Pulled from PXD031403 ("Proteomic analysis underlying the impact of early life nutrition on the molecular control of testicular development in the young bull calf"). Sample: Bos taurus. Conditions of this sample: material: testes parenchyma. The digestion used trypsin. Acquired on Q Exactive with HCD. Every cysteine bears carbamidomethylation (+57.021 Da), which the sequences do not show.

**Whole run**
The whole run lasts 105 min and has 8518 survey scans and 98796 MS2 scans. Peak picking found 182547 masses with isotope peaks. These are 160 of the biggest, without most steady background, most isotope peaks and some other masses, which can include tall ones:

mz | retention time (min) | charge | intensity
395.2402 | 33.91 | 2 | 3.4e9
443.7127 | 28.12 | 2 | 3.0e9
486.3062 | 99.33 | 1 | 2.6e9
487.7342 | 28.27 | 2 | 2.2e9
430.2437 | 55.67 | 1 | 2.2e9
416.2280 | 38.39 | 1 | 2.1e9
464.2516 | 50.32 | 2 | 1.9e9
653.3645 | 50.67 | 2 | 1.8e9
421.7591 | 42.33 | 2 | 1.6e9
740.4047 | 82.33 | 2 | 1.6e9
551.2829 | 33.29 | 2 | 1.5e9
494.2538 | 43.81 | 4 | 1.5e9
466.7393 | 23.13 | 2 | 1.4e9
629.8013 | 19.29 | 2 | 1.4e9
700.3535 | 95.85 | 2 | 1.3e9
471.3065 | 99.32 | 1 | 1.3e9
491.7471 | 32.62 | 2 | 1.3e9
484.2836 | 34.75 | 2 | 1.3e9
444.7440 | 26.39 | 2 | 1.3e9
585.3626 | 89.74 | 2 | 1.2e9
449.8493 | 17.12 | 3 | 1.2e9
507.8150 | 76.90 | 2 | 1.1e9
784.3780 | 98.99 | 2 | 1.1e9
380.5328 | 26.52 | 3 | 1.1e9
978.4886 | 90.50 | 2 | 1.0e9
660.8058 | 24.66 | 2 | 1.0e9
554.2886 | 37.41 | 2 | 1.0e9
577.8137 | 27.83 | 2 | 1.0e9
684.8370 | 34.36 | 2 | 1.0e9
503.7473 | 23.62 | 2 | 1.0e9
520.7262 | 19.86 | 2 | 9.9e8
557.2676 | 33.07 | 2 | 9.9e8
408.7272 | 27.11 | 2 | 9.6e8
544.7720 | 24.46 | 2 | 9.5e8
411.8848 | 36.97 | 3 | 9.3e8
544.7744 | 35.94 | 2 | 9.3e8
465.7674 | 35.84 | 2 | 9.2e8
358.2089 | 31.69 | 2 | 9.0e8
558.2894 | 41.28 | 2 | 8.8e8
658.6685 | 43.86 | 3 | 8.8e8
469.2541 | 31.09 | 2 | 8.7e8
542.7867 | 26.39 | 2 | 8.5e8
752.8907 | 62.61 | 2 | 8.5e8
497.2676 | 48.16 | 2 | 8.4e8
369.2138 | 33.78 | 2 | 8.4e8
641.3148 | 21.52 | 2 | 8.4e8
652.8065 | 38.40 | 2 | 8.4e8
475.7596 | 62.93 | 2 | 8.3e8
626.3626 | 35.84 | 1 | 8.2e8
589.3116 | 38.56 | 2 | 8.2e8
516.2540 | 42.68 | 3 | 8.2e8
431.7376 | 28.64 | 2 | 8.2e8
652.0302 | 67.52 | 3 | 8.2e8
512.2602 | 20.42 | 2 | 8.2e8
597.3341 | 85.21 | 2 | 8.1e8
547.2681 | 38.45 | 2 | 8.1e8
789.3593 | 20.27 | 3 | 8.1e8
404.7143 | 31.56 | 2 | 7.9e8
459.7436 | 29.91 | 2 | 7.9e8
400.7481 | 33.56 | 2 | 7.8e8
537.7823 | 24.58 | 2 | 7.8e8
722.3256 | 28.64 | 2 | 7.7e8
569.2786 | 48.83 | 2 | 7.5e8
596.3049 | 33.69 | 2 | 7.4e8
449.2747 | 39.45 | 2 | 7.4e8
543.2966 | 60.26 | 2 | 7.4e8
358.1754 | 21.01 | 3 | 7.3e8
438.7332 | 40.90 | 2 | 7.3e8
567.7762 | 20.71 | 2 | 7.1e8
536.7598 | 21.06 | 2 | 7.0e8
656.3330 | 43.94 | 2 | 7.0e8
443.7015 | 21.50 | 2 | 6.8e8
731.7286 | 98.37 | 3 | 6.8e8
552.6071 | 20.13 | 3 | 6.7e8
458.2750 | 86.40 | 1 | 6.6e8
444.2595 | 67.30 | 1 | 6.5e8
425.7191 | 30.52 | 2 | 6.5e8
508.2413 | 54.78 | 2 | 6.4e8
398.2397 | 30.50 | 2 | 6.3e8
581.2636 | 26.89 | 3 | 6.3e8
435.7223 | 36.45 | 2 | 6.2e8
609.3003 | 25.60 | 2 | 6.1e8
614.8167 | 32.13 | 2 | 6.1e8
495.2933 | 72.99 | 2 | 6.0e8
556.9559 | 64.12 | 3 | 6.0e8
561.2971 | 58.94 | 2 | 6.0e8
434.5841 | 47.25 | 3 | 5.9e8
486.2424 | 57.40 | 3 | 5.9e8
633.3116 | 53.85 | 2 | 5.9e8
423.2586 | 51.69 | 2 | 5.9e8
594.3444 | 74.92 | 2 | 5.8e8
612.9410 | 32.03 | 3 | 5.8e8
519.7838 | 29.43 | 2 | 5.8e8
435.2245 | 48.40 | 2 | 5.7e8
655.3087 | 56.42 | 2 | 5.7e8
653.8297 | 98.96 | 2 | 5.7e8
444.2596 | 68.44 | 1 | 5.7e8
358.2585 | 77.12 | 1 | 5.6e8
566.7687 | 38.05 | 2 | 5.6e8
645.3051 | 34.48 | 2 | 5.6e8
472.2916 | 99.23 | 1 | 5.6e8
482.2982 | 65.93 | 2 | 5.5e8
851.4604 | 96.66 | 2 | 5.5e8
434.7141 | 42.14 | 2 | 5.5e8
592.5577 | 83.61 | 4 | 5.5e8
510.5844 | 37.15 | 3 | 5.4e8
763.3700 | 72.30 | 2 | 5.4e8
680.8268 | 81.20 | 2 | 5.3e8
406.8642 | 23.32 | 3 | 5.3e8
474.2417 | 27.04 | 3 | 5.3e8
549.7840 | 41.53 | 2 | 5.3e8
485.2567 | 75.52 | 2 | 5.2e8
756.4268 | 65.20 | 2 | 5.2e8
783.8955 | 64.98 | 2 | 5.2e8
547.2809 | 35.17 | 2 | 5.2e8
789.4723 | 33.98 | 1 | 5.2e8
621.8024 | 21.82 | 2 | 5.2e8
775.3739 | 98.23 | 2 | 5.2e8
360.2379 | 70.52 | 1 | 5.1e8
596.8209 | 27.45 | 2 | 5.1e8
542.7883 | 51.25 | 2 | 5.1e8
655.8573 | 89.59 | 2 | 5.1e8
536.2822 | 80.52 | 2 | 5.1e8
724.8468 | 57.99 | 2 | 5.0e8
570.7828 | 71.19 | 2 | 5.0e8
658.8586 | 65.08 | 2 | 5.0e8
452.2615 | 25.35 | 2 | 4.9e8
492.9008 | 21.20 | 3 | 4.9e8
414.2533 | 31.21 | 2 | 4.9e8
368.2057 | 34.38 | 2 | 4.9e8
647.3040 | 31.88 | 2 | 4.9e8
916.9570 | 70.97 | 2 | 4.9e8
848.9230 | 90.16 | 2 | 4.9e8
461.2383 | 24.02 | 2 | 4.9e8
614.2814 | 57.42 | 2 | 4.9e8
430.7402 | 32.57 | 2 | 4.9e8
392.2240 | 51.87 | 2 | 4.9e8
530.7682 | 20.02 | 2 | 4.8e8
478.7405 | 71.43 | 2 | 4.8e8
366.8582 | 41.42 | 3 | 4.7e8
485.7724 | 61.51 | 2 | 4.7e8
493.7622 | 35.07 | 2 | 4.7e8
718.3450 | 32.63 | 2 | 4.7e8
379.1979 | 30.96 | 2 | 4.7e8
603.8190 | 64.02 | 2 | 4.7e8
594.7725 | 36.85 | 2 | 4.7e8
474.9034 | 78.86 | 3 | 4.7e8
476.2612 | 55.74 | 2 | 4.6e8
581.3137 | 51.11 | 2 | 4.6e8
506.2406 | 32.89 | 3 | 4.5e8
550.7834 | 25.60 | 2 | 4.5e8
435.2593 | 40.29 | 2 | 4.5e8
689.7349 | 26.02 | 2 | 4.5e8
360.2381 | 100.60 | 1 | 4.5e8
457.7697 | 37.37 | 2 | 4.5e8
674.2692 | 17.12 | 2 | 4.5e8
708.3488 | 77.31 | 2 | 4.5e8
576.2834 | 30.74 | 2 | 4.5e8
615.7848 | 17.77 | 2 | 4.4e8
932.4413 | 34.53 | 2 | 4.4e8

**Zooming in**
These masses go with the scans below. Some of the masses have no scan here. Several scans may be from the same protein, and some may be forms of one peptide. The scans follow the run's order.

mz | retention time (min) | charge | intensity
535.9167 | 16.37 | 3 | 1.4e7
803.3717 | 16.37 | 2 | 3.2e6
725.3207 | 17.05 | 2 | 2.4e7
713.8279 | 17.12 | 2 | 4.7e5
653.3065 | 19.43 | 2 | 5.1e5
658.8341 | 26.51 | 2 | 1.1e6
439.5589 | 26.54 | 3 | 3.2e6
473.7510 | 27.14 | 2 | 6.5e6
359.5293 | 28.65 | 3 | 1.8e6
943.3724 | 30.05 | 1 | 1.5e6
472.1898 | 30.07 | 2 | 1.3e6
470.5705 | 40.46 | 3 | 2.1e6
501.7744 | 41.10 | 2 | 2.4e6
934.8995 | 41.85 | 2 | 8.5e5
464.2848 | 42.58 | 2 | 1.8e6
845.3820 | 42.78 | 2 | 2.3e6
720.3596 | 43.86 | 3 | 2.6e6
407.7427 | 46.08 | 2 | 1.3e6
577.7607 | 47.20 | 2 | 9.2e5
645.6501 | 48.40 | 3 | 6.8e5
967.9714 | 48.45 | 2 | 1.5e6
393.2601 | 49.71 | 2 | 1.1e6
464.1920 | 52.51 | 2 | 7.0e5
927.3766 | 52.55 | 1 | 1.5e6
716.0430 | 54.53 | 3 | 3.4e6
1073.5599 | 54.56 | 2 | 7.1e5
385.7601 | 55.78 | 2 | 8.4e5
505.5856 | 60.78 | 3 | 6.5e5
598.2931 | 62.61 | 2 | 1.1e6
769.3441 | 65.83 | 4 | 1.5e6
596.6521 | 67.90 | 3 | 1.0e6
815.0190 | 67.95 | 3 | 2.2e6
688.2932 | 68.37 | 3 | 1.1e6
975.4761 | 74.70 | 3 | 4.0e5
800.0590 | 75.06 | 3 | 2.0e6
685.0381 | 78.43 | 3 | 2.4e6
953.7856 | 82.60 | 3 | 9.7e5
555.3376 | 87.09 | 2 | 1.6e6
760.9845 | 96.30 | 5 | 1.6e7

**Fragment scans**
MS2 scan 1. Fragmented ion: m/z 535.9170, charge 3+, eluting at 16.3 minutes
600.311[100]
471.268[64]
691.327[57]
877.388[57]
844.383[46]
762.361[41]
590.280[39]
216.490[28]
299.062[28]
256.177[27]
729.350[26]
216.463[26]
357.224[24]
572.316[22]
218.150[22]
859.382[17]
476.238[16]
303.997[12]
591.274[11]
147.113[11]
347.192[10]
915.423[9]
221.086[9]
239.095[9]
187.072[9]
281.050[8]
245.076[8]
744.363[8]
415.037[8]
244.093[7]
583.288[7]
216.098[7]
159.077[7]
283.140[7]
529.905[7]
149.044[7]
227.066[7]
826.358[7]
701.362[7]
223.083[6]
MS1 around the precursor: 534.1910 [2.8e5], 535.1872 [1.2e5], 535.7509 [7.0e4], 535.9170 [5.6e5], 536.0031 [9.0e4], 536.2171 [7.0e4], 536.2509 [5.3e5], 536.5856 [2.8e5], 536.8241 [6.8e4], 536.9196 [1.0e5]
Suggested sequence: RVTNEEDATNEEAK
Certainty: very strong
From: Craniofacial development protein 2 (CFDP2, O02751)
Fragment matches:
b5: 600.311
b4: 471.268
y6: 691.327
y8: 877.388
b7: 844.383
y7: 762.361
y5: 590.280
b2: 256.177
b6: 729.350
b3: 357.224
a5: 572.316
y2: 218.150
y8-H2O: 859.382
y4: 476.238
y1: 147.113
y3: 347.192
b8: 915.423
int. DA: 187.072
int. ED: 245.076
y7-H2O: 744.363
int. NE: 244.093
b5-NH3: 583.288
int. TN: 216.098
int. DA-CO: 159.077
p-H2O 3+: 529.905
int. ED-H2O: 227.066
b7-H2O: 826.358
a6: 701.362

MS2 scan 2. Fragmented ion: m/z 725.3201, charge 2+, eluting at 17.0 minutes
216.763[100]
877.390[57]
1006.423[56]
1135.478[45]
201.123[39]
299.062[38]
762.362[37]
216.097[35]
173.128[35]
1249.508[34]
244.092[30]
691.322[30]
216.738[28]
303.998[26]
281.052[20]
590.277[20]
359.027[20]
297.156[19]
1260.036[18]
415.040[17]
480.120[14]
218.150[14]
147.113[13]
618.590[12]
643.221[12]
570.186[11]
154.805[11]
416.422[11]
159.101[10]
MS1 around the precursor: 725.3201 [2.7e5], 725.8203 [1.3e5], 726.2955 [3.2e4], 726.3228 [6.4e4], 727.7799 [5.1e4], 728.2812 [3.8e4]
Compared with scan 1, the neutral mass is about 156.10 Da lighter. Shared peaks include scan 1's y1, y2, y5, y6, y7 and y8. Shifted by that mass: that scan's b3 to 201.123 (b2 here).
Suggested sequence: VTNEEDATNEEAK
Certainty: very strong
From: Craniofacial development protein 2 (CFDP2, O02751)
Fragment matches:
y8: 877.390
y9: 1006.423
y10: 1135.478
b2: 201.123
y7: 762.362
int. TN: 216.097
a2: 173.128
y11: 1249.508
int. NE: 244.092
y6: 691.322
y5: 590.277
b3-H2O: 297.156
y2: 218.150
y1: 147.113

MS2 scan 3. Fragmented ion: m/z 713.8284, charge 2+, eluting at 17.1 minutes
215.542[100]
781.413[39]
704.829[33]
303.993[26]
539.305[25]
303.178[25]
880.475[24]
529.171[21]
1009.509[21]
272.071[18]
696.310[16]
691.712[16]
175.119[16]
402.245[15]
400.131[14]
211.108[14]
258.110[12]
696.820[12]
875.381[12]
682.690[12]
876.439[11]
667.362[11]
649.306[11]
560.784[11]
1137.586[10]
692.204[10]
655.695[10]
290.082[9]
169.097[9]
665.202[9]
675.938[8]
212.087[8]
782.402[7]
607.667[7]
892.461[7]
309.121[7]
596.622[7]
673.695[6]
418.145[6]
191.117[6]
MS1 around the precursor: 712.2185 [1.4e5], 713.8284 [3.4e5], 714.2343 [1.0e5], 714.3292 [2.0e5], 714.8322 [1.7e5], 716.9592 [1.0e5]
Suggested sequence: ECQEVNQHVQR
Certainty: very strong
From: Bone marrow stromal antigen 2 type A-1 (bst-2A1, J7M5G6)
Fragment matches:
y6: 781.413
p-H2O 2+: 704.829
y4: 539.305
y2: 303.178
y7: 880.475
b4-H2O: 529.171
y8: 1009.509
b2-H2O: 272.071
y1: 175.119
y3: 402.245
b3-H2O: 400.131
int. QE: 258.110
y5: 667.362
y10 2+: 649.306
y9-NH3 2+: 560.784
y9: 1137.586
b2: 290.082
b3: 418.145

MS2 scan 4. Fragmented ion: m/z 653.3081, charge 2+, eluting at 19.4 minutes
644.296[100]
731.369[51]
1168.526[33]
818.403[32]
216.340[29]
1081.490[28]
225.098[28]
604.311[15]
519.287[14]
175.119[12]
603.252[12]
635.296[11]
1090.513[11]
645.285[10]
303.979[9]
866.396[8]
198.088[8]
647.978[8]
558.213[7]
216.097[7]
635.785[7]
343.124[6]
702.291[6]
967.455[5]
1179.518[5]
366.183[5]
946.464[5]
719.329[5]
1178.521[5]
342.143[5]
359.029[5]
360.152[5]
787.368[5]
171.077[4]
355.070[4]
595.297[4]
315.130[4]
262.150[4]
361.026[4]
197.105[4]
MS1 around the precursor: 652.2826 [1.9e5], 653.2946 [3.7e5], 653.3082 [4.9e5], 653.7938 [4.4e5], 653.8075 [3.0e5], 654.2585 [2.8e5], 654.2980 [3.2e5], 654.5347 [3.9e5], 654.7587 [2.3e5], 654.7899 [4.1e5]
Suggested sequence: QSGSQSPDSGLSR
Certainty: very strong
From: TBC1 domain family member 8 (TBC1D8, F1N7K9)
Fragment matches:
p-H2O 2+: 644.296
y7: 731.369
y8: 818.403
y5: 519.287
y1: 175.119
y11: 1090.513
b2-H2O: 198.088
b6-NH3: 558.213
b2: 216.097
b4-NH3: 343.124
y7 2+: 366.183
y9: 946.464
b4-H2O: 342.143
b4: 360.152
y2: 262.150
Looks chimeric with: HSNTFDQTAER/2 at m/z 653.29, with b2 225.098, y6 719.329, y7 866.396, y9 1081.490, y10 1168.526

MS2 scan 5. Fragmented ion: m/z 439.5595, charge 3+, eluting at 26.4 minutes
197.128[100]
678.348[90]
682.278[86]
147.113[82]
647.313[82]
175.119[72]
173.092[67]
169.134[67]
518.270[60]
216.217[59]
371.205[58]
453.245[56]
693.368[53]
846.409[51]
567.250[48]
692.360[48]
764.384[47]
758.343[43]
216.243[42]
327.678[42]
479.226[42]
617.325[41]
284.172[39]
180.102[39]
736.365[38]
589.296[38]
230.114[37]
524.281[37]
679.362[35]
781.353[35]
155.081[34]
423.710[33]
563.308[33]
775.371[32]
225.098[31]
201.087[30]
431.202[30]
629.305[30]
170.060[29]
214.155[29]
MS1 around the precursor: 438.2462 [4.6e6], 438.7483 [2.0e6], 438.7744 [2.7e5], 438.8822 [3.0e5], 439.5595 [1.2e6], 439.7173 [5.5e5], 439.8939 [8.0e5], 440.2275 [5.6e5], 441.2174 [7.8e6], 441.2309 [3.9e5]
Suggested sequence: QLTQAQEFSHK
Certainty: very strong
From: Bone marrow stromal antigen 2 type A-1 (bst-2A1, J7M5G6)
Fragment matches:
y1: 147.113
y5: 647.313
y4: 518.270
y3: 371.205
b4-H2O: 453.245
y7: 846.409
y6-NH3: 758.343
y8-NH3 2+: 479.226
y2: 284.172
b5-H2O: 524.281
y7 2+: 423.710
y6: 775.371
y5-H2O: 629.305
a2: 214.155

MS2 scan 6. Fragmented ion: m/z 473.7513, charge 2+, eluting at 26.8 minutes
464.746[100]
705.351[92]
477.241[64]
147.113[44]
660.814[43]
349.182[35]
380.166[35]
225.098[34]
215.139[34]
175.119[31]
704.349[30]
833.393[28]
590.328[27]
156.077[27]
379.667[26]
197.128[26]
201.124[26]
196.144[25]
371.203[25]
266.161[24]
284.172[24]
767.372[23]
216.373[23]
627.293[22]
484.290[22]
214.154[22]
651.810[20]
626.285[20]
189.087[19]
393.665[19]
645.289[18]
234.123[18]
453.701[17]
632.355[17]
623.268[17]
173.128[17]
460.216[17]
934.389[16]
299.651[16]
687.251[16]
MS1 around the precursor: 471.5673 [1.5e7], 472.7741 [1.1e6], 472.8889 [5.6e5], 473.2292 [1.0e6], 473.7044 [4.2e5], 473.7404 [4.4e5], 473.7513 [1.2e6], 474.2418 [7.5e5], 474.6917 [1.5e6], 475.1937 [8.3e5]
Suggested sequence: QLDIQSSR
Certainty: very strong
From: Zinc finger CCCH domain-containing protein 14 (ZC3H14, Q3ZC82)
Fragment matches:
p-H2O 2+: 464.746
y6: 705.351
y4: 477.241
y3: 349.182
y1: 175.119
y5: 590.328
a2: 214.154
y4-NH3: 460.216

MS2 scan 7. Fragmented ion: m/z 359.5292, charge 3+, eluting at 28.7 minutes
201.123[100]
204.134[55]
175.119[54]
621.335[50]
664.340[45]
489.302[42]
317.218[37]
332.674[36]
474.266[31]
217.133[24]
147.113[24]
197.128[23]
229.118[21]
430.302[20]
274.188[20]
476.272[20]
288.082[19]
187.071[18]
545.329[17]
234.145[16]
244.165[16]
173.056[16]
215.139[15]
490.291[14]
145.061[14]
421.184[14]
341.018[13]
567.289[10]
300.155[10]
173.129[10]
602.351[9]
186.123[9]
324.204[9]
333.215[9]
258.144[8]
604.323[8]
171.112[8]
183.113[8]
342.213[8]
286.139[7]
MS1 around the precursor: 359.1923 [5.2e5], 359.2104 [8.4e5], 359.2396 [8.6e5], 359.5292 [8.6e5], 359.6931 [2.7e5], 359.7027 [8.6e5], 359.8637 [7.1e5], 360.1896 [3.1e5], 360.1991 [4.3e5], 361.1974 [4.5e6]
Suggested sequence: LGELPADHPK
Certainty: very strong
From: Serine/threonine-protein kinase N1 (PKN1, A1A4I4)
Fragment matches:
y6: 664.340
y6 2+: 332.674
y1: 147.113
y2: 244.165
y5: 567.289
b3: 300.155
b2: 171.112
Looks chimeric with: DGDILGK/2 at m/z 359.19, with b2 173.056, y2 204.134, b3 288.082, y3 317.218, y4 430.302, y5 545.329, y6 602.351

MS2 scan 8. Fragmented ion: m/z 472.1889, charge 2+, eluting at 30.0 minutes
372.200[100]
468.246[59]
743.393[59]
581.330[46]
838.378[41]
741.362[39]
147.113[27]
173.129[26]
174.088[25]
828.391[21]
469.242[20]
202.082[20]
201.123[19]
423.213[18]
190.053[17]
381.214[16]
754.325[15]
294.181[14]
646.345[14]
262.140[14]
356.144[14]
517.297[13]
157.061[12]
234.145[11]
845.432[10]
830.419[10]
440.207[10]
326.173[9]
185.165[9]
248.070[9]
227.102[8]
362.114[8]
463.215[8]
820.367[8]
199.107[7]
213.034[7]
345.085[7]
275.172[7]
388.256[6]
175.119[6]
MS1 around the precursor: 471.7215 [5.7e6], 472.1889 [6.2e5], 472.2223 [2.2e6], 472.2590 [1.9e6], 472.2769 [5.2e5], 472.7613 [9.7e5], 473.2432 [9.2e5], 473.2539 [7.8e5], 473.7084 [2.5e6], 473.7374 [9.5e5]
Suggested sequence: [+42.0106]-M[+15.9949]EEFDSK
Certainty: strong
From: Craniofacial development protein 2 (CFDP2, O02751)
Fragment matches:
y1: 147.113
b1: 190.053
y6: 754.325
y2: 234.145
Looks chimeric with: NSCISSFK/2 at m/z 471.72, with b2 202.082, y2 294.181, b3 362.114, y3 381.214, y4 468.246, y5 581.330, y6 741.362, y7 828.391

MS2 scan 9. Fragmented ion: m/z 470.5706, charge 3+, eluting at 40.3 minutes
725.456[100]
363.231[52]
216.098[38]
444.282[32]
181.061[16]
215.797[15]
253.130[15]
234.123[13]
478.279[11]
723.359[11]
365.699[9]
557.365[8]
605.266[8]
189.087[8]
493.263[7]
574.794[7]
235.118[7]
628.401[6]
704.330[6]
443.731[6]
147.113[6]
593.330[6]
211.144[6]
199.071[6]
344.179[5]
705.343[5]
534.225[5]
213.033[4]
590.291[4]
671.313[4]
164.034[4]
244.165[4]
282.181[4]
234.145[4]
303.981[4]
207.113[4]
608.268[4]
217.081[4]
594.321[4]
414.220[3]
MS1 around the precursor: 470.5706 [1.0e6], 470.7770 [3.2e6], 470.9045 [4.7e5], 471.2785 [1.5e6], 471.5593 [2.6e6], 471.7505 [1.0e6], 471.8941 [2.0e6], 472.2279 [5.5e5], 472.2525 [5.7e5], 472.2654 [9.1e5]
Suggested sequence: NFYVDGHVPKPH
Certainty: strong
From: Ferredoxin-2, mitochondrial (FDX2, Q05B51)
Fragment matches:
y2: 253.130
a2: 234.123
y4: 478.279
y9 2+: 493.263
y10 2+: 574.794
y2-H2O: 235.118
y8 2+: 443.731

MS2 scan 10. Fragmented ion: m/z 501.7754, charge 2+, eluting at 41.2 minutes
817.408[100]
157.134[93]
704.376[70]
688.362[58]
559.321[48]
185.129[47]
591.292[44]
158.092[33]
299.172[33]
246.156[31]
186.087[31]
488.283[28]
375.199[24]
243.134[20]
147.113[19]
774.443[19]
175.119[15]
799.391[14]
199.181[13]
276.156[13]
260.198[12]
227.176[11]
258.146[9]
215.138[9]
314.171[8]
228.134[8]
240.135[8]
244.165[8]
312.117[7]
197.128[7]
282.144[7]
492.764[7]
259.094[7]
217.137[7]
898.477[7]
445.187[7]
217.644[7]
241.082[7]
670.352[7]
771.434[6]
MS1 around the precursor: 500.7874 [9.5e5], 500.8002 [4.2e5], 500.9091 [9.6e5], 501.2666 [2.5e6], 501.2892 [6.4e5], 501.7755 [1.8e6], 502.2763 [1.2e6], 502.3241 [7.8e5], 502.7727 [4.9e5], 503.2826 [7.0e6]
Suggested sequence: NAIIGCNLK
Certainty: very strong
From: Craniofacial development protein 2 (CFDP2, O02751)
Fragment matches:
y6: 704.376
y5: 591.292
a2: 158.092
b3: 299.172
b2: 186.087
y1: 147.113
y2: 260.198
b3-NH3: 282.144
p-H2O 2+: 492.764
int. IGCN: 445.187

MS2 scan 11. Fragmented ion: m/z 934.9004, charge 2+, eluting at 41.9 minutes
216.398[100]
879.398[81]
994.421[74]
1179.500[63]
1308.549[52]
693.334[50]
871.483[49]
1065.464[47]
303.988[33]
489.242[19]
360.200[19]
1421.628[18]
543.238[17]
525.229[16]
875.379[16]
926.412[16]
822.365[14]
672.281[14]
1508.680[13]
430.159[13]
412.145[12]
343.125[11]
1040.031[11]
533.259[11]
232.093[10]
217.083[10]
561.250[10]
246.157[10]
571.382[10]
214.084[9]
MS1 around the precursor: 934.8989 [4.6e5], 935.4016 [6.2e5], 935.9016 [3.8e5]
Suggested sequence: SGSESLENADGEGFENAR
Certainty: very strong
From: Immunity related GTPase Q (IRGQ, A0A3Q1MAH9)
Fragment matches:
y8: 879.398
y9: 994.421
y11: 1179.500
y12: 1308.549
y6: 693.334
y10: 1065.464
y4: 489.242
y3: 360.200
y13: 1421.628
b6-H2O: 543.238
b9: 875.379
y7: 822.365
b7-H2O: 672.281
y14: 1508.680
b5-H2O: 430.159
b4-H2O: 343.125
a6: 533.259
b3: 232.093
int. SE: 217.083
b6: 561.250
y2: 246.157
b3-H2O: 214.084

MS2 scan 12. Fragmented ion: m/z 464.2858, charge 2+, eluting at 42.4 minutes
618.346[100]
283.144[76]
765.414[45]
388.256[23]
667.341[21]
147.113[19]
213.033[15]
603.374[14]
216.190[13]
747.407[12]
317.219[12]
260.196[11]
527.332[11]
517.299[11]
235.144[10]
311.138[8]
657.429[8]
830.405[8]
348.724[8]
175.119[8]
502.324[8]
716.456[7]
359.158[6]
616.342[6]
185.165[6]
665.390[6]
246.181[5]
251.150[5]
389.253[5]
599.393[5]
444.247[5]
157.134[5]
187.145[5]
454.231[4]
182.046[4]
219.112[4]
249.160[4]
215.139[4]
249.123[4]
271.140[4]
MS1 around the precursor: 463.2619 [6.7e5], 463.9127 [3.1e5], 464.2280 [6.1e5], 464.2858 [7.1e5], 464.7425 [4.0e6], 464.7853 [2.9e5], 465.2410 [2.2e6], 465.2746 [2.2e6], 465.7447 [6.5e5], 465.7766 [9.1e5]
Suggested sequence: NGVALIVNK
Certainty: weak
Also possible: NGVAIIVNK, weak
Mass alone cannot separate the I and L versions.
From: Craniofacial development protein 2 (CFDP2, O02751)
Fragment matches (top candidate):
y1: 147.113
y6: 657.429
b3: 271.140

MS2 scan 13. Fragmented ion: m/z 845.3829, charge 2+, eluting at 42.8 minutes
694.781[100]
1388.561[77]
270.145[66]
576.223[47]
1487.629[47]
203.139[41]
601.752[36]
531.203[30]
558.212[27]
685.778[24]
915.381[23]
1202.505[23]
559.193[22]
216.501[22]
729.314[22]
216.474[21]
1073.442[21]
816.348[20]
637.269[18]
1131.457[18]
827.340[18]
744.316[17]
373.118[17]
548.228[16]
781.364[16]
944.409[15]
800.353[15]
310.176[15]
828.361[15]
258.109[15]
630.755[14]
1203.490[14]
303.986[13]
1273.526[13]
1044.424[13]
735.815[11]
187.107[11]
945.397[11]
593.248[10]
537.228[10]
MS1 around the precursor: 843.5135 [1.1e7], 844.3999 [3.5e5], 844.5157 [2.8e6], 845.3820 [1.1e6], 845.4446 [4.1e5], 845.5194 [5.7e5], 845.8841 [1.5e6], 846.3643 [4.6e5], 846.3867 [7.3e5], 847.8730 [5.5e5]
Suggested sequence: GAESEDARQEEADVLA
Certainty: very strong
From: Craniofacial development protein 2 (CFDP2, O02751)
Fragment matches:
b13 2+: 694.781
b13: 1388.561
b14: 1487.629
y2: 203.139
b11 2+: 601.752
b13-H2O 2+: 685.778
b11: 1202.505
b10: 1073.442
b8: 816.348
b12 2+: 637.269
b14 2+: 744.316
y14 2+: 781.364
b9: 944.409
b3: 258.109
b12: 1273.526
b10 2+: 537.228

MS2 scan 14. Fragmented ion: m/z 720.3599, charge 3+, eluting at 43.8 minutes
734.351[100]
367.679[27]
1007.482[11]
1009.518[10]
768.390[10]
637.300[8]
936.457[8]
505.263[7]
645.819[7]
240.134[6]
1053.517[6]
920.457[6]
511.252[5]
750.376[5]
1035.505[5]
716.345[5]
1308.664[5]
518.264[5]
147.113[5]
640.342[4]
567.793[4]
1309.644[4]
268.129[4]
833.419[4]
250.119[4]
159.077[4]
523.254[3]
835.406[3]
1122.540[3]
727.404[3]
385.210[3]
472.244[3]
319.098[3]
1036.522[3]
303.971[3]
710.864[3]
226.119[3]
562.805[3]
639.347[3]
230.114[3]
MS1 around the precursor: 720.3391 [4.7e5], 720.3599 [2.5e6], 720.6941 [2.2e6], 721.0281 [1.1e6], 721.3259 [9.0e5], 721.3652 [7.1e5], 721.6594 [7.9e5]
Suggested sequence: EKPEANVPSTVSSVPGGSGMTK
Certainty: strong
From: Craniofacial development protein 2 (CFDP2, O02751)
Fragment matches:
y8: 734.351
y8 2+: 367.679
y11: 1007.482
b7: 768.390
y7: 637.300
b2-H2O: 240.134
b10: 1053.517
y10: 920.457
int. PEANV: 511.252
b7-H2O: 750.376
b10-H2O: 1035.505
y8-H2O: 716.345
b10-H2O 2+: 518.264
y1: 147.113
b11-H2O 2+: 567.793
y9: 833.419
y5: 523.254
int. VPST: 385.210
int. PSTVS: 472.244

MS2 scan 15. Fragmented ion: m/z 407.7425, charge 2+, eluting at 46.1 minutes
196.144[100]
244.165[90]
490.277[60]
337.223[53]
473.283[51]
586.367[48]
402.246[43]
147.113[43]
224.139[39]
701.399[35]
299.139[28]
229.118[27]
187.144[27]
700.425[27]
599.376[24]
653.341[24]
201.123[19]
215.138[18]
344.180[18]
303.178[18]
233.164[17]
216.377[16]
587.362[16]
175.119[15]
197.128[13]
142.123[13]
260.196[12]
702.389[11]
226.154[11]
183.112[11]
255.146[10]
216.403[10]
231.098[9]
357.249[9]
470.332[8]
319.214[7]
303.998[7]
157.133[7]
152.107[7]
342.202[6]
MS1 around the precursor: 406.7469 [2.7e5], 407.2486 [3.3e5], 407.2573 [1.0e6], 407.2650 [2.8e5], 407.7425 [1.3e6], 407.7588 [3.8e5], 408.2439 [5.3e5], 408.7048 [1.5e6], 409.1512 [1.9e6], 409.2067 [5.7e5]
Suggested sequence: LDLAVAGR
Certainty: very strong
From: Immunity related GTPase Q (IRGQ, A0A3Q1MAH9)
Fragment matches:
y5: 473.283
y6: 586.367
y4: 402.246
y7: 701.399
b2: 229.118
a2: 201.123
y3: 303.178
y1: 175.119
b3: 342.202
Looks chimeric with: LTEIIPK/2 at m/z 407.26, with y1 147.113, b2 215.138, y2 244.165, b3 344.180, y3 357.249, y4 470.332, y5 599.376, y6 700.425

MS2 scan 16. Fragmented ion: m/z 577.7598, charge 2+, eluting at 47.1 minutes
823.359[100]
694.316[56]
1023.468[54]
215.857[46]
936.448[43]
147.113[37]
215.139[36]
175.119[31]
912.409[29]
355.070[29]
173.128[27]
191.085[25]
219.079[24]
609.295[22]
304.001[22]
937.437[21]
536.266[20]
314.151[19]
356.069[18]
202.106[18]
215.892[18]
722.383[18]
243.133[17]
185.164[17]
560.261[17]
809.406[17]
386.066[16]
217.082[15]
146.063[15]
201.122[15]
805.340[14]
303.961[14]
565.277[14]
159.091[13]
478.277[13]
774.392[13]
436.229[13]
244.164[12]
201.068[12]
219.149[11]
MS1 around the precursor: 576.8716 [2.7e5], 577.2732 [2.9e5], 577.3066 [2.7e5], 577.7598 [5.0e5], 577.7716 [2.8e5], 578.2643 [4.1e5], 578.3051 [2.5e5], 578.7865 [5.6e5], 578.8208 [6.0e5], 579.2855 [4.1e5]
Suggested sequence: MSIEEENFR
Certainty: very strong
From: Zinc finger CCCH domain-containing protein 14 (ZC3H14, Q3ZC82)
Fragment matches:
y6: 823.359
y5: 694.316
y8: 1023.468
y7: 936.448
int. IE-CO: 215.139
y1: 175.119
int. SI-CO: 173.128
a2: 191.085
b2: 219.079
b3-H2O: 314.151
int. IE: 243.133
int. SI: 201.122
y6-H2O: 805.340
y4: 565.277
y3: 436.229
b2-H2O: 201.068

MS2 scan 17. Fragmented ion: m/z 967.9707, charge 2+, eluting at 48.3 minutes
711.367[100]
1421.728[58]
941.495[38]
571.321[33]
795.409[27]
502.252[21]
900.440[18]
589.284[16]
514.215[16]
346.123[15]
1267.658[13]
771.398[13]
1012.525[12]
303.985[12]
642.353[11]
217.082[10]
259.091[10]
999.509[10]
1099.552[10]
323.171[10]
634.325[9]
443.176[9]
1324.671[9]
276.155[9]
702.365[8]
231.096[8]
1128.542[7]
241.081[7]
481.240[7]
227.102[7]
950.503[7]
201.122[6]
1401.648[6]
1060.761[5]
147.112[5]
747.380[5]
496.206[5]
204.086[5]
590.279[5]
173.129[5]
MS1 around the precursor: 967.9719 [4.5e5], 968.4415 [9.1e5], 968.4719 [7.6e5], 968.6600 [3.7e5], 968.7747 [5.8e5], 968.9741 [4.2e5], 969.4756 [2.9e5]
Suggested sequence: TDEPAPGPASAPAALSPEEK
Certainty: very strong
From: Tensin-1 (TNS1, Q9GLM4)
Fragment matches:
y15 2+: 711.367
y15: 1421.728
y9: 941.495
y17 2+: 795.409
y4: 502.252
y5: 589.284
b5: 514.215
b3: 346.123
y13: 1267.658
y10: 1012.525
b2: 217.082
int. EE: 259.091
y11: 1099.552
int. PAPG: 323.171
y13 2+: 634.325
b4: 443.176
y14: 1324.671
y2: 276.155
y6: 702.365
int. EE-CO: 231.096
int. EE-H2O: 241.081
int. PGPASA: 481.240
int. EP: 227.102
y1: 147.112
b5-H2O: 496.206
Looks chimeric with: VTEGTIREEQEEDEEEVEEAPGQAAK/3 at m/z 968.11, with b2 201.122, y6 571.321, y7 642.353, y8 771.398, y9 900.440, y10 999.509, b12 1401.648

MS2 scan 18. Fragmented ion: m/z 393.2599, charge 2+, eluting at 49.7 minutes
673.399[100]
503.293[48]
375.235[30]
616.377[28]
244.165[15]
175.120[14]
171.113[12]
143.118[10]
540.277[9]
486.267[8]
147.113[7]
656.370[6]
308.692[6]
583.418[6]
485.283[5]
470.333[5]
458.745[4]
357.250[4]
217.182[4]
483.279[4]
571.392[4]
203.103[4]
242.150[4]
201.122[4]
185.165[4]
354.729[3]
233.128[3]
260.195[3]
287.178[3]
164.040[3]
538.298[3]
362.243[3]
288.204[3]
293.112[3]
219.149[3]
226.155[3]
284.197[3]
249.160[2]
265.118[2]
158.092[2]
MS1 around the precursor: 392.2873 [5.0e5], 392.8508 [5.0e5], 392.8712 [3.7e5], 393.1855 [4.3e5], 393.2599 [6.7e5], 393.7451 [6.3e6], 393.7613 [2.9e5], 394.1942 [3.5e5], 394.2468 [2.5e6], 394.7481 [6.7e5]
Suggested sequence: TTIILPK
Certainty: strong
From: DNA-directed RNA polymerase III subunit RPC7-like (POLR3GL, Q1RMR0)
Fragment matches:
y2: 244.165
y1: 147.113
y5: 583.418
y4: 470.333
y3: 357.250
b2: 203.103
y2-H2O: 226.155

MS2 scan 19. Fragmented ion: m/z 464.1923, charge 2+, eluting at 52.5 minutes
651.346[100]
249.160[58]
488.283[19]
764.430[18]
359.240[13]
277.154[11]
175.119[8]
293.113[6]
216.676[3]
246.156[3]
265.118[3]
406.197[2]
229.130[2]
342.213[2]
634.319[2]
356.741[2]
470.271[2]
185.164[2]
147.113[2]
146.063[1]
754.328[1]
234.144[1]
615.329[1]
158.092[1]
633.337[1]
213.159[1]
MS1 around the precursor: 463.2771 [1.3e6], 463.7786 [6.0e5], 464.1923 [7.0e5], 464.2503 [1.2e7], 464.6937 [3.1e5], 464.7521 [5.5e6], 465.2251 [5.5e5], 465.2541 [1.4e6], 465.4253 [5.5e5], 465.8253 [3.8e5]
Relative to scan 8, this peptide measures about 15.99 Da lighter. Shared peaks include that scan's y1, y2 and y6.
Suggested sequence: [+42.0106]-MEEFDSK
Certainty: strong
From: Craniofacial development protein 2 (CFDP2, O02751)
Fragment matches:
y1: 147.113
a1: 146.063
y6: 754.328
y2: 234.144
Looks chimeric with: YLYEIAR/2 at m/z 464.25, with y1 175.119, y2 246.156, b2 277.154, y3 359.240, y4 488.283, y5 651.346, y6 764.430

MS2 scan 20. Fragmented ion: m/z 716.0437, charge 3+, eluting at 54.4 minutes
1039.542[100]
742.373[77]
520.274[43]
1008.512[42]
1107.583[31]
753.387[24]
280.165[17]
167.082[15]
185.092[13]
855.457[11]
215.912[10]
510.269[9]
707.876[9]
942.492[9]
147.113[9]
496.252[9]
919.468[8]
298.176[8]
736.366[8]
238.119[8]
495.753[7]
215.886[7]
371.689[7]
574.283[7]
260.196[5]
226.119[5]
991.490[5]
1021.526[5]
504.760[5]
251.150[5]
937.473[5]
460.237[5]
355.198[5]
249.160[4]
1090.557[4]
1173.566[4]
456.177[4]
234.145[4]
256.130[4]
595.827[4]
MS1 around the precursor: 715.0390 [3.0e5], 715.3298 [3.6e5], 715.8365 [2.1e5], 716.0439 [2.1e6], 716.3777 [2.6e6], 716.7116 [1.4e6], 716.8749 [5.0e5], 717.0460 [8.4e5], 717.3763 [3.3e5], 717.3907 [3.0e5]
Suggested sequence: DKPQANVPSAVPSLPAGSGPEK
Certainty: strong
From: a variant or close relative of Craniofacial development protein 2 (CFDP2, O02751)
Fragment matches:
y11: 1039.542
y8: 742.373
y11 2+: 520.274
b10: 1008.512
b11: 1107.583
b7: 753.387
int. PSL-H2O: 280.165
int. PS-H2O: 167.082
int. PS: 185.092
y9: 855.457
int. PQANV: 510.269
y10: 942.492
y1: 147.113
b10-H2O 2+ iso1: 496.252
b9-H2O: 919.468
int. PSL: 298.176
b7-NH3: 736.366
int. PSA-H2O: 238.119
b10-H2O 2+: 495.753
y8 2+: 371.689
y6: 574.283
b2-H2O: 226.119
b10-NH3: 991.490
y11-H2O: 1021.526
b10 2+: 504.760
b9: 937.473
b9-H2O 2+: 460.237
y3-H2O: 355.198
b11-NH3: 1090.557
int. PSA: 256.130

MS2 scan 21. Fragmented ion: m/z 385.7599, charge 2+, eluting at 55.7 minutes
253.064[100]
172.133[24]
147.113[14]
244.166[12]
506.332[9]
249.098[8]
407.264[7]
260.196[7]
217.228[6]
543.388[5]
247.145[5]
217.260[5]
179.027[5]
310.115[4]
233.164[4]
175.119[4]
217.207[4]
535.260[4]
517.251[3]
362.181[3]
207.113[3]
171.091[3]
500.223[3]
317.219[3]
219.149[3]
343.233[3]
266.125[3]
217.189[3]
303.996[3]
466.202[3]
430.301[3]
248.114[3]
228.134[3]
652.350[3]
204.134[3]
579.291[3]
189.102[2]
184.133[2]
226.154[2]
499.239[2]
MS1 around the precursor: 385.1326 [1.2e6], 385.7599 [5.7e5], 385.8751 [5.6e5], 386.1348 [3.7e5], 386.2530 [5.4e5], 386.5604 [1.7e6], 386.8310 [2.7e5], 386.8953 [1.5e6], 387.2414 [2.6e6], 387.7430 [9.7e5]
Suggested sequence: NLLLLGK
Certainty: strong
From: Regulator of microtubule dynamics protein 1 (RMDN1, Q32KL4)
Fragment matches:
y1: 147.113
y5: 543.388
y3: 317.219
y4: 430.301
b2: 228.134
y2: 204.134

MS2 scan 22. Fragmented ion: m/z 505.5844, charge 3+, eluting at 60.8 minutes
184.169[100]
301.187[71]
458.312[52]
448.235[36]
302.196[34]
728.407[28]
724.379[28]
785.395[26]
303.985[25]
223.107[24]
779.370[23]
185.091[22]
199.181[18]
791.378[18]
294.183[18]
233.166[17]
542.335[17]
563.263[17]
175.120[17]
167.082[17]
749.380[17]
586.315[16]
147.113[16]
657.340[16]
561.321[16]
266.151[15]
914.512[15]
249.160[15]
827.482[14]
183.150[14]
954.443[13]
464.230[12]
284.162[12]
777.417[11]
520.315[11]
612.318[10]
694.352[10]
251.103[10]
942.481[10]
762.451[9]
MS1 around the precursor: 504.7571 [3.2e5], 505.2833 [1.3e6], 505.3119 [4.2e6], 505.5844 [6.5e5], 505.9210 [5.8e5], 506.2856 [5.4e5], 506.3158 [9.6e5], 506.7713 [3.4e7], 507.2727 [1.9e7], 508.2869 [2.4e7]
Suggested sequence: YRDQIDYIICR
Certainty: very strong
From: Craniofacial development protein 2 (CFDP2, O02751)
Fragment matches:
y3: 448.235
y5: 724.379
b6: 791.378
b4: 563.263
y1: 175.120
y4: 561.321
b7: 954.443

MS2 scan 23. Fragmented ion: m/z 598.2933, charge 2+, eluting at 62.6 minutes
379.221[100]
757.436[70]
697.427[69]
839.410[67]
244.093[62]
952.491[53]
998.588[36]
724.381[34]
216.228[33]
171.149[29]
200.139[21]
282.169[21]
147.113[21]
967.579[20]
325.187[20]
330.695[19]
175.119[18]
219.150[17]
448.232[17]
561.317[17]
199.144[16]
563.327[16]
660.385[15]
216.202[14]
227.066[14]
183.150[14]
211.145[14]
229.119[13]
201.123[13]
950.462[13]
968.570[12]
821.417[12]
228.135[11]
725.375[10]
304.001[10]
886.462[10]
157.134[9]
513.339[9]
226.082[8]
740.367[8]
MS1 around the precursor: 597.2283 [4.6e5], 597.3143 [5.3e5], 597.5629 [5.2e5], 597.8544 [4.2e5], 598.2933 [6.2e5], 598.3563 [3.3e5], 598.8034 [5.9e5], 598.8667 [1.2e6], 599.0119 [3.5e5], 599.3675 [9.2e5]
Compared with scan 22, the neutral mass is about 319.16 Da lighter. The peaks in common include scan 22's y1, y3, y4 and y5.
Suggested sequence: DQIDYIICR
Certainty: very strong
From: Craniofacial development protein 2 (CFDP2, O02751)
Fragment matches:
y6: 839.410
b2: 244.093
y7: 952.491
y5: 724.381
y1: 175.119
y3: 448.232
y4: 561.317
b2-NH3: 227.066
b2-H2O: 226.082

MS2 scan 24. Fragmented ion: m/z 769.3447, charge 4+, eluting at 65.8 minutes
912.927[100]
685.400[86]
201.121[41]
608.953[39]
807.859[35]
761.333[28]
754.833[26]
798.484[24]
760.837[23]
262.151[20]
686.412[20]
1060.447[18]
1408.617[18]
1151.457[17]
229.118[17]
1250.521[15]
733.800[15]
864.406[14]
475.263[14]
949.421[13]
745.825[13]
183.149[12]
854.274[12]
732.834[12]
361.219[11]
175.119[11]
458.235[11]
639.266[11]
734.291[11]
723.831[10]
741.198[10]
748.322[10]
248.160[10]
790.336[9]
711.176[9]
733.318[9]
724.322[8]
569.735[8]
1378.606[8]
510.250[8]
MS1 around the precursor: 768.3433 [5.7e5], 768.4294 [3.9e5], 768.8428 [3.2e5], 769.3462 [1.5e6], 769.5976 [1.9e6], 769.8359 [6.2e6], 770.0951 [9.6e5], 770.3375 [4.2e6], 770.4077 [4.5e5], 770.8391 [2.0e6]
Suggested sequence: DISTSKDEDCVPLGGECHEDDINELVK
Certainty: weak
From: Craniofacial development protein 2 (CFDP2, O02751), if the peptide is right
Fragment matches:
y16 2+: 912.927
a2: 201.121
y16 3+: 608.953
y14 2+: 807.859
b10: 1151.457
b2: 229.118
b11: 1250.521
y15 2+: 864.406
y25 3+: 949.421

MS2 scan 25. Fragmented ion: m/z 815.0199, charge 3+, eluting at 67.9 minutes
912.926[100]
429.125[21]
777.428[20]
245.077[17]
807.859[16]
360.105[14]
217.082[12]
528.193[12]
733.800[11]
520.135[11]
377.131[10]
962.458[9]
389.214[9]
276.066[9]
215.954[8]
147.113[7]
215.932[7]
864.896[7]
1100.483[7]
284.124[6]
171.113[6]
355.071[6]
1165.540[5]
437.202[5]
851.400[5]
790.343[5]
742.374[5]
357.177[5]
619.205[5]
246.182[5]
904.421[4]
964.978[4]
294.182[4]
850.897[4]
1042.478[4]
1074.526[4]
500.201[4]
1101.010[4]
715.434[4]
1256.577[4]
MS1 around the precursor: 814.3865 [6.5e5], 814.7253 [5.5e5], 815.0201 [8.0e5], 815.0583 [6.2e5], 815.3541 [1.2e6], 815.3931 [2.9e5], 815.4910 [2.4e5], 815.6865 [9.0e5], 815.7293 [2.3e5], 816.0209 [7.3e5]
Suggested sequence: DEDCVPLGGECHEDDINELVK
Certainty: strong
From: Craniofacial development protein 2 (CFDP2, O02751)
Fragment matches:
y16 2+: 912.926
b2: 245.077
y14 2+: 807.859
b3: 360.105
a2: 217.082
b4: 520.135
y17 2+: 962.458
int. DC: 276.066
y1: 147.113
int. LG: 171.113
int. INE: 357.177
b5: 619.205
y2: 246.182
y16-NH3 2+: 904.421
y18 2+: 1042.478
y9: 1074.526
y6: 715.434

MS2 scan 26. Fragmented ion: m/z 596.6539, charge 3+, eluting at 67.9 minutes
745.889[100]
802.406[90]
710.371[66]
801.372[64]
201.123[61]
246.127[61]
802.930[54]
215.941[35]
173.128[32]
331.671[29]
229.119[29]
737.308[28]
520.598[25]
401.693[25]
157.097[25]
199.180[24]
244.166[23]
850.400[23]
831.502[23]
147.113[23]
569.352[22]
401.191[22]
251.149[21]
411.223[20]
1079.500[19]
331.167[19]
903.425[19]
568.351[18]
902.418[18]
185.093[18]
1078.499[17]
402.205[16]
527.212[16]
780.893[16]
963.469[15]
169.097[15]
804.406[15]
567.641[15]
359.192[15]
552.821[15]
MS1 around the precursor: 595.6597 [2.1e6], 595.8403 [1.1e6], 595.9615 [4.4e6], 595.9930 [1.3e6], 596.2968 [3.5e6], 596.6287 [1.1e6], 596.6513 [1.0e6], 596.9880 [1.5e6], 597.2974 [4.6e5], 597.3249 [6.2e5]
Suggested sequence: SPLAGEEVRFLTQQGR
Certainty: moderate
From: Craniofacial development protein 2 (CFDP2, O02751), if the peptide is right
Fragment matches:
y13 2+: 745.889
y12 2+: 710.371
a2: 157.097
b2: 185.093
y15 3+: 567.641
y9 2+: 552.821

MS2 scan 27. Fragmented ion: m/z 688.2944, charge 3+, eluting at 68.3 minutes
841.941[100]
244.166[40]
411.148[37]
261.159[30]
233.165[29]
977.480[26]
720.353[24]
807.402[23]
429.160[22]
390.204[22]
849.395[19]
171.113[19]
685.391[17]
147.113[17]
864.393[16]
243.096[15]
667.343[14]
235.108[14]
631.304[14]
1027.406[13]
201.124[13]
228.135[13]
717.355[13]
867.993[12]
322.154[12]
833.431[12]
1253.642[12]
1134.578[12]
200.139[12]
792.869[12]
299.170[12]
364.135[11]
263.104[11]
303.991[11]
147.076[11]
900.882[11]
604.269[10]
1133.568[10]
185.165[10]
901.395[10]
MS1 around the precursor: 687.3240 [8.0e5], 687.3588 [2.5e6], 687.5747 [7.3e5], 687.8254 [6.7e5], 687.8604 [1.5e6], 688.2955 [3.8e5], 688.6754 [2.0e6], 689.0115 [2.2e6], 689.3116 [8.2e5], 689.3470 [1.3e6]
Suggested sequence: FDGCYCDSIQHLAEGYK
Certainty: weak
From: Alpha-galactosidase (GLA, E1B725), if the peptide is right
Fragment matches:
y1: 147.113
a2: 235.108
b2: 263.104
y2-NH3 2+: 147.076
y15 2+: 900.882

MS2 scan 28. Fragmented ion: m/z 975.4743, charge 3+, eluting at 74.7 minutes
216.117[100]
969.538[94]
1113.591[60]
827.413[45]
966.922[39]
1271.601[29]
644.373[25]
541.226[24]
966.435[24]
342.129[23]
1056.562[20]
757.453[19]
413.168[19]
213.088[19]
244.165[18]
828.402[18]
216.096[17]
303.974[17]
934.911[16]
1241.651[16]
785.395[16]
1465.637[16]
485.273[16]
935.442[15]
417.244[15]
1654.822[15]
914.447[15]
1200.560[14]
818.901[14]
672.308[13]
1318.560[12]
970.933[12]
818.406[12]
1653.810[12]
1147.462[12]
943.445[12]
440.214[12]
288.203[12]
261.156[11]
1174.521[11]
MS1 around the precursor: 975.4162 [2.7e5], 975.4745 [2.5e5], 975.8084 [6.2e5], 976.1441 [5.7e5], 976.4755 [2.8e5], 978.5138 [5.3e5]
Suggested sequence: ALQACQLESQAAPDEAQGSPDLGAVELR
Certainty: strong
From: Serine/threonine-protein kinase N1 (PKN1, A1A4I4)
Fragment matches:
y9: 969.538
y11: 1113.591
y16 2+: 827.413
b12: 1271.601
y6: 644.373
int. PDEAQ: 541.226
int. PDE: 342.129
y10: 1056.562
y7: 757.453
int. APDE: 413.168
int. PD: 213.088
int. SQ: 216.096
y12: 1241.651
b7: 785.395
y9 2+: 485.273
y3: 417.244
y16 iso1: 1654.822
b8: 914.447
b11: 1200.560
y16-NH3 2+: 818.901
b6: 672.308
y16-H2O 2+: 818.406
y16: 1653.810
y2: 288.203

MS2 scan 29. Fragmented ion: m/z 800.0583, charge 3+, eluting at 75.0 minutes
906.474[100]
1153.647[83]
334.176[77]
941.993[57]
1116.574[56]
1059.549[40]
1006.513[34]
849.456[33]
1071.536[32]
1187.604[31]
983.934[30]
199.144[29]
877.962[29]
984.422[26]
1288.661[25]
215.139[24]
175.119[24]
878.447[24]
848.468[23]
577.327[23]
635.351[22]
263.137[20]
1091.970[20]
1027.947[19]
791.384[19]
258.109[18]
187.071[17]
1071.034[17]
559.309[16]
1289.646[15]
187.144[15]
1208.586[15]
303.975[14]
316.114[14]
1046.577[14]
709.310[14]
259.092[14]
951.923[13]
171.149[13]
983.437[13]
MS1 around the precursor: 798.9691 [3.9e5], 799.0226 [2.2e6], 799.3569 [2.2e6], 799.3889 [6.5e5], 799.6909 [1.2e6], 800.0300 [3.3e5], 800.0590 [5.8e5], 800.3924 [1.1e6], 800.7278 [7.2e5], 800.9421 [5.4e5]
Suggested sequence: AGEEEAGGPERPGDVVNVVFVDR
Certainty: strong
From: Ferredoxin-2, mitochondrial (FDX2, Q05B51)
Fragment matches:
y17 2+: 906.474
y18 2+: 941.993
y19 2+: 1006.513
y15 2+: 849.456
y20 2+ iso1: 1071.536
y16 2+: 877.962
y1: 175.119
y7: 848.468
y5: 635.351
b3: 258.109
y20 2+: 1071.034
int. GEE: 316.114

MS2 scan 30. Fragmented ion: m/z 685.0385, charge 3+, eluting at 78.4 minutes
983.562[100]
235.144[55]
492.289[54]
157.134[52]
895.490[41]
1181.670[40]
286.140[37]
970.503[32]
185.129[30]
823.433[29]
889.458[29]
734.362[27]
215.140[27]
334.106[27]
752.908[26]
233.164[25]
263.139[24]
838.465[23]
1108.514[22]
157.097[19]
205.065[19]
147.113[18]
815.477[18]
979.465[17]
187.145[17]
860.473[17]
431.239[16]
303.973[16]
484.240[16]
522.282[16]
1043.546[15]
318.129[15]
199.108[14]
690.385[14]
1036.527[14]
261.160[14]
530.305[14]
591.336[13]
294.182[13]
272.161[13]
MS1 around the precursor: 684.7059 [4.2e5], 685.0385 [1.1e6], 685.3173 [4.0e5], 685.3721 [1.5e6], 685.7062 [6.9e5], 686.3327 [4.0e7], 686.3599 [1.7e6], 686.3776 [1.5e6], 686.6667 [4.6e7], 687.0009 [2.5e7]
Suggested sequence: AISETLAADPTPAATIVHFK
Certainty: strong
From: Tensin-1 (TNS1, Q9GLM4)
Fragment matches:
y9: 983.562
y9 2+: 492.289
a2: 157.134
y11: 1181.670
b2: 185.129
y1: 147.113
y7: 815.477
y3: 431.239
b5-H2O: 484.240
int. SET: 318.129
y4: 530.305
y11 2+: 591.336
y2: 294.182
b3: 272.161

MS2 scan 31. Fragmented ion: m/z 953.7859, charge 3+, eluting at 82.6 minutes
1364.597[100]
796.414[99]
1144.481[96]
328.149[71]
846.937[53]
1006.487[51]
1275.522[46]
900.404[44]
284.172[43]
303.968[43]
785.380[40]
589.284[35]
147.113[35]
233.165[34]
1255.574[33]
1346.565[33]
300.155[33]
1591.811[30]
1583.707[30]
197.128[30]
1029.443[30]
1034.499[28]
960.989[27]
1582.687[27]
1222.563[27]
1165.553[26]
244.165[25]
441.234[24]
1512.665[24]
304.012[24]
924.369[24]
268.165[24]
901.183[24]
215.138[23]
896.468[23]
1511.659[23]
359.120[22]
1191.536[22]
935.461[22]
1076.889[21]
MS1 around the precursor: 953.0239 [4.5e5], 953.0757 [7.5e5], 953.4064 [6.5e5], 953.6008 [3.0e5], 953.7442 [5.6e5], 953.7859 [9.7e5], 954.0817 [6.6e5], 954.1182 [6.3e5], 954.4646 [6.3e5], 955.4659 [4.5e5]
Suggested sequence: ITAEDCTM[+15.9949]EVTPGAEIQDGRFNLFK as its M+1 isotope
Certainty: strong
From: Pre-mRNA 3'-end-processing factor FIP1 (FIP1L1, A0AAA9SU47)
Fragment matches:
y14 2+: 796.414
y15 2+: 846.937
y1: 147.113
b12-H2O: 1346.565
y14: 1591.811
b2-H2O: 197.128
y18 2+: 1034.499
y17 2+: 960.989
y21 2+: 1222.563
b3-H2O: 268.165
b2: 215.138
y16 2+: 896.468

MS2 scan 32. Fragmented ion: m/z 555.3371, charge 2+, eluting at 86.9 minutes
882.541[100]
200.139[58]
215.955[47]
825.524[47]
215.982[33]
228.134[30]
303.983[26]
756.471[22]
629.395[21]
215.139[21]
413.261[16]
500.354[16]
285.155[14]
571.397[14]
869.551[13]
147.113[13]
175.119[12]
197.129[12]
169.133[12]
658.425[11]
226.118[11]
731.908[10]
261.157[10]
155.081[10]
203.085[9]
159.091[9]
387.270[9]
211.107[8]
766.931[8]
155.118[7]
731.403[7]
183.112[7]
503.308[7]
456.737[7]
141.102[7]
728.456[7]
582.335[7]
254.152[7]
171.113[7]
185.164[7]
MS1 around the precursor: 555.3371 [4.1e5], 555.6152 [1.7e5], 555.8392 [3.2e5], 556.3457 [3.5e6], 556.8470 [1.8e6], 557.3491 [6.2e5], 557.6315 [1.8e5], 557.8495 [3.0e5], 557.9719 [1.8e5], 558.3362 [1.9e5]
Suggested sequence: NLGPVELVLR
Certainty: very strong
From: Serine/threonine-protein kinase N1 (PKN1, A1A4I4)
Fragment matches:
y8: 882.541
a2: 200.139
y7: 825.524
b2: 228.134
y5: 629.395
y7 2+: 413.261
y4: 500.354
b3: 285.155
y1: 175.119
int. PV: 197.129
int. PV-CO: 169.133
int. GP: 155.081
y3: 387.270
b2-NH3: 211.107
y6: 728.456
int. LG: 171.113

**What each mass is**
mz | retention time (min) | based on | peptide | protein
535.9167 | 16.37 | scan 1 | RVTNEEDATNEEAK | CFDP2
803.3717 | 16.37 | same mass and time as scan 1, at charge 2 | RVTNEEDATNEEAK | CFDP2
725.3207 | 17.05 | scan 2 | VTNEEDATNEEAK | CFDP2
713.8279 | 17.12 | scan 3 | ECQEVNQHVQR | bst-2A1
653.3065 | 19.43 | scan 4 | QSGSQSPDSGLSR | TBC1D8
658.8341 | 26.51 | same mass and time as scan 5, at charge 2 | QLTQAQEFSHK | bst-2A1
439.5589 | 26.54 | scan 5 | QLTQAQEFSHK | bst-2A1
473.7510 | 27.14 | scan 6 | QLDIQSSR | ZC3H14
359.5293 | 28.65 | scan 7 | LGELPADHPK | PKN1
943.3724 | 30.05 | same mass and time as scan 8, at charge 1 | [+42.0106]-M[+15.9949]EEFDSK | CFDP2
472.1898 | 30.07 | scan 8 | [+42.0106]-M[+15.9949]EEFDSK | CFDP2
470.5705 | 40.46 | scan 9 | NFYVDGHVPKPH | FDX2
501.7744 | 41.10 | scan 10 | NAIIGCNLK | CFDP2
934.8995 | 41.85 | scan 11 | SGSESLENADGEGFENAR | IRGQ
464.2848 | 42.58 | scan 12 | NGVALIVNK (I or L uncertain) | CFDP2
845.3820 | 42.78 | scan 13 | GAESEDARQEEADVLA | CFDP2
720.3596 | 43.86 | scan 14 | EKPEANVPSTVSSVPGGSGMTK | CFDP2
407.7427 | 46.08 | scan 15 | LDLAVAGR | IRGQ
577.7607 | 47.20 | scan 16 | MSIEEENFR | ZC3H14
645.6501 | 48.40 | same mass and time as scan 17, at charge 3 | TDEPAPGPASAPAALSPEEK | TNS1
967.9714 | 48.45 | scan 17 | TDEPAPGPASAPAALSPEEK | TNS1
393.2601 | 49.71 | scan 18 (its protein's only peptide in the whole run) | TTIILPK | POLR3GL (rests on one peptide)
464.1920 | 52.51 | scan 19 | [+42.0106]-MEEFDSK | CFDP2
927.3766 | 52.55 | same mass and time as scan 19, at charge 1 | [+42.0106]-MEEFDSK | CFDP2
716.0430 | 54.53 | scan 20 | DKPQANVPSAVPSLPAGSGPEK | a variant or close relative of CFDP2
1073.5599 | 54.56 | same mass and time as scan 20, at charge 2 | DKPQANVPSAVPSLPAGSGPEK | a variant or close relative of CFDP2
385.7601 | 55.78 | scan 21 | NLLLLGK | RMDN1
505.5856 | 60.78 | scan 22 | YRDQIDYIICR | CFDP2
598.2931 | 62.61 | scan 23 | DQIDYIICR | CFDP2
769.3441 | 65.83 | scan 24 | DISTSKDEDCVPLGGECHEDDINELVK (uncertain) | CFDP2, if the peptide is right
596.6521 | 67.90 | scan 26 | SPLAGEEVRFLTQQGR (uncertain) | CFDP2, if the peptide is right
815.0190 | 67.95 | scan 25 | DEDCVPLGGECHEDDINELVK | CFDP2
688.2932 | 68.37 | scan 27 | FDGCYCDSIQHLAEGYK (uncertain) | GLA, if the peptide is right
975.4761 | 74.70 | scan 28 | ALQACQLESQAAPDEAQGSPDLGAVELR | PKN1
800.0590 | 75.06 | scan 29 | AGEEEAGGPERPGDVVNVVFVDR | FDX2
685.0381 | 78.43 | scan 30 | AISETLAADPTPAATIVHFK | TNS1
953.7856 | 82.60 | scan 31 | ITAEDCTM[+15.9949]EVTPGAEIQDGRFNLFK as its M+1 isotope | FIP1L1
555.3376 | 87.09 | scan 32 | NLGPVELVLR | PKN1
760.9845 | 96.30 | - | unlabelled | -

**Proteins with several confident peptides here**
- Scans 1, 2, 8, 10, 12, 13, 14, 19, 20, 22, 23 and 25: 11 peptides of Craniofacial development protein 2 (CFDP2, O02751) or of its close relatives. Scans 24 and 26 may belong here too.
- Scans 3 and 5: 2 peptides of Bone marrow stromal antigen 2 type A-1 (bst-2A1, J7M5G6). These scans cover residues 71-92 of its 175 residues.
- Scans 6 and 16: 2 peptides of Zinc finger CCCH domain-containing protein 14 (ZC3H14, Q3ZC82). These scans cover residues 246-253 and 284-292 of its 735 residues.
- Scans 7, 28 and 32: 3 peptides of Serine/threonine-protein kinase N1 (PKN1, A1A4I4). These scans cover residues 69-78, 188-215 and 276-285 of its 944 residues.
- Scans 9 and 29: 2 peptides of Ferredoxin-2, mitochondrial (FDX2, Q05B51). These scans cover residues 53-75 and 172-183 of its 183 residues.
- Scans 11 and 15: 2 peptides of Immunity related GTPase Q (IRGQ, A0A3Q1MAH9). These scans cover residues 229-236 and 351-368 of its 626 residues.
- Scans 17 and 30: 2 peptides of Tensin-1 (TNS1, Q9GLM4). These scans cover residues 543-562 and 1769-1788 of its 1883 residues.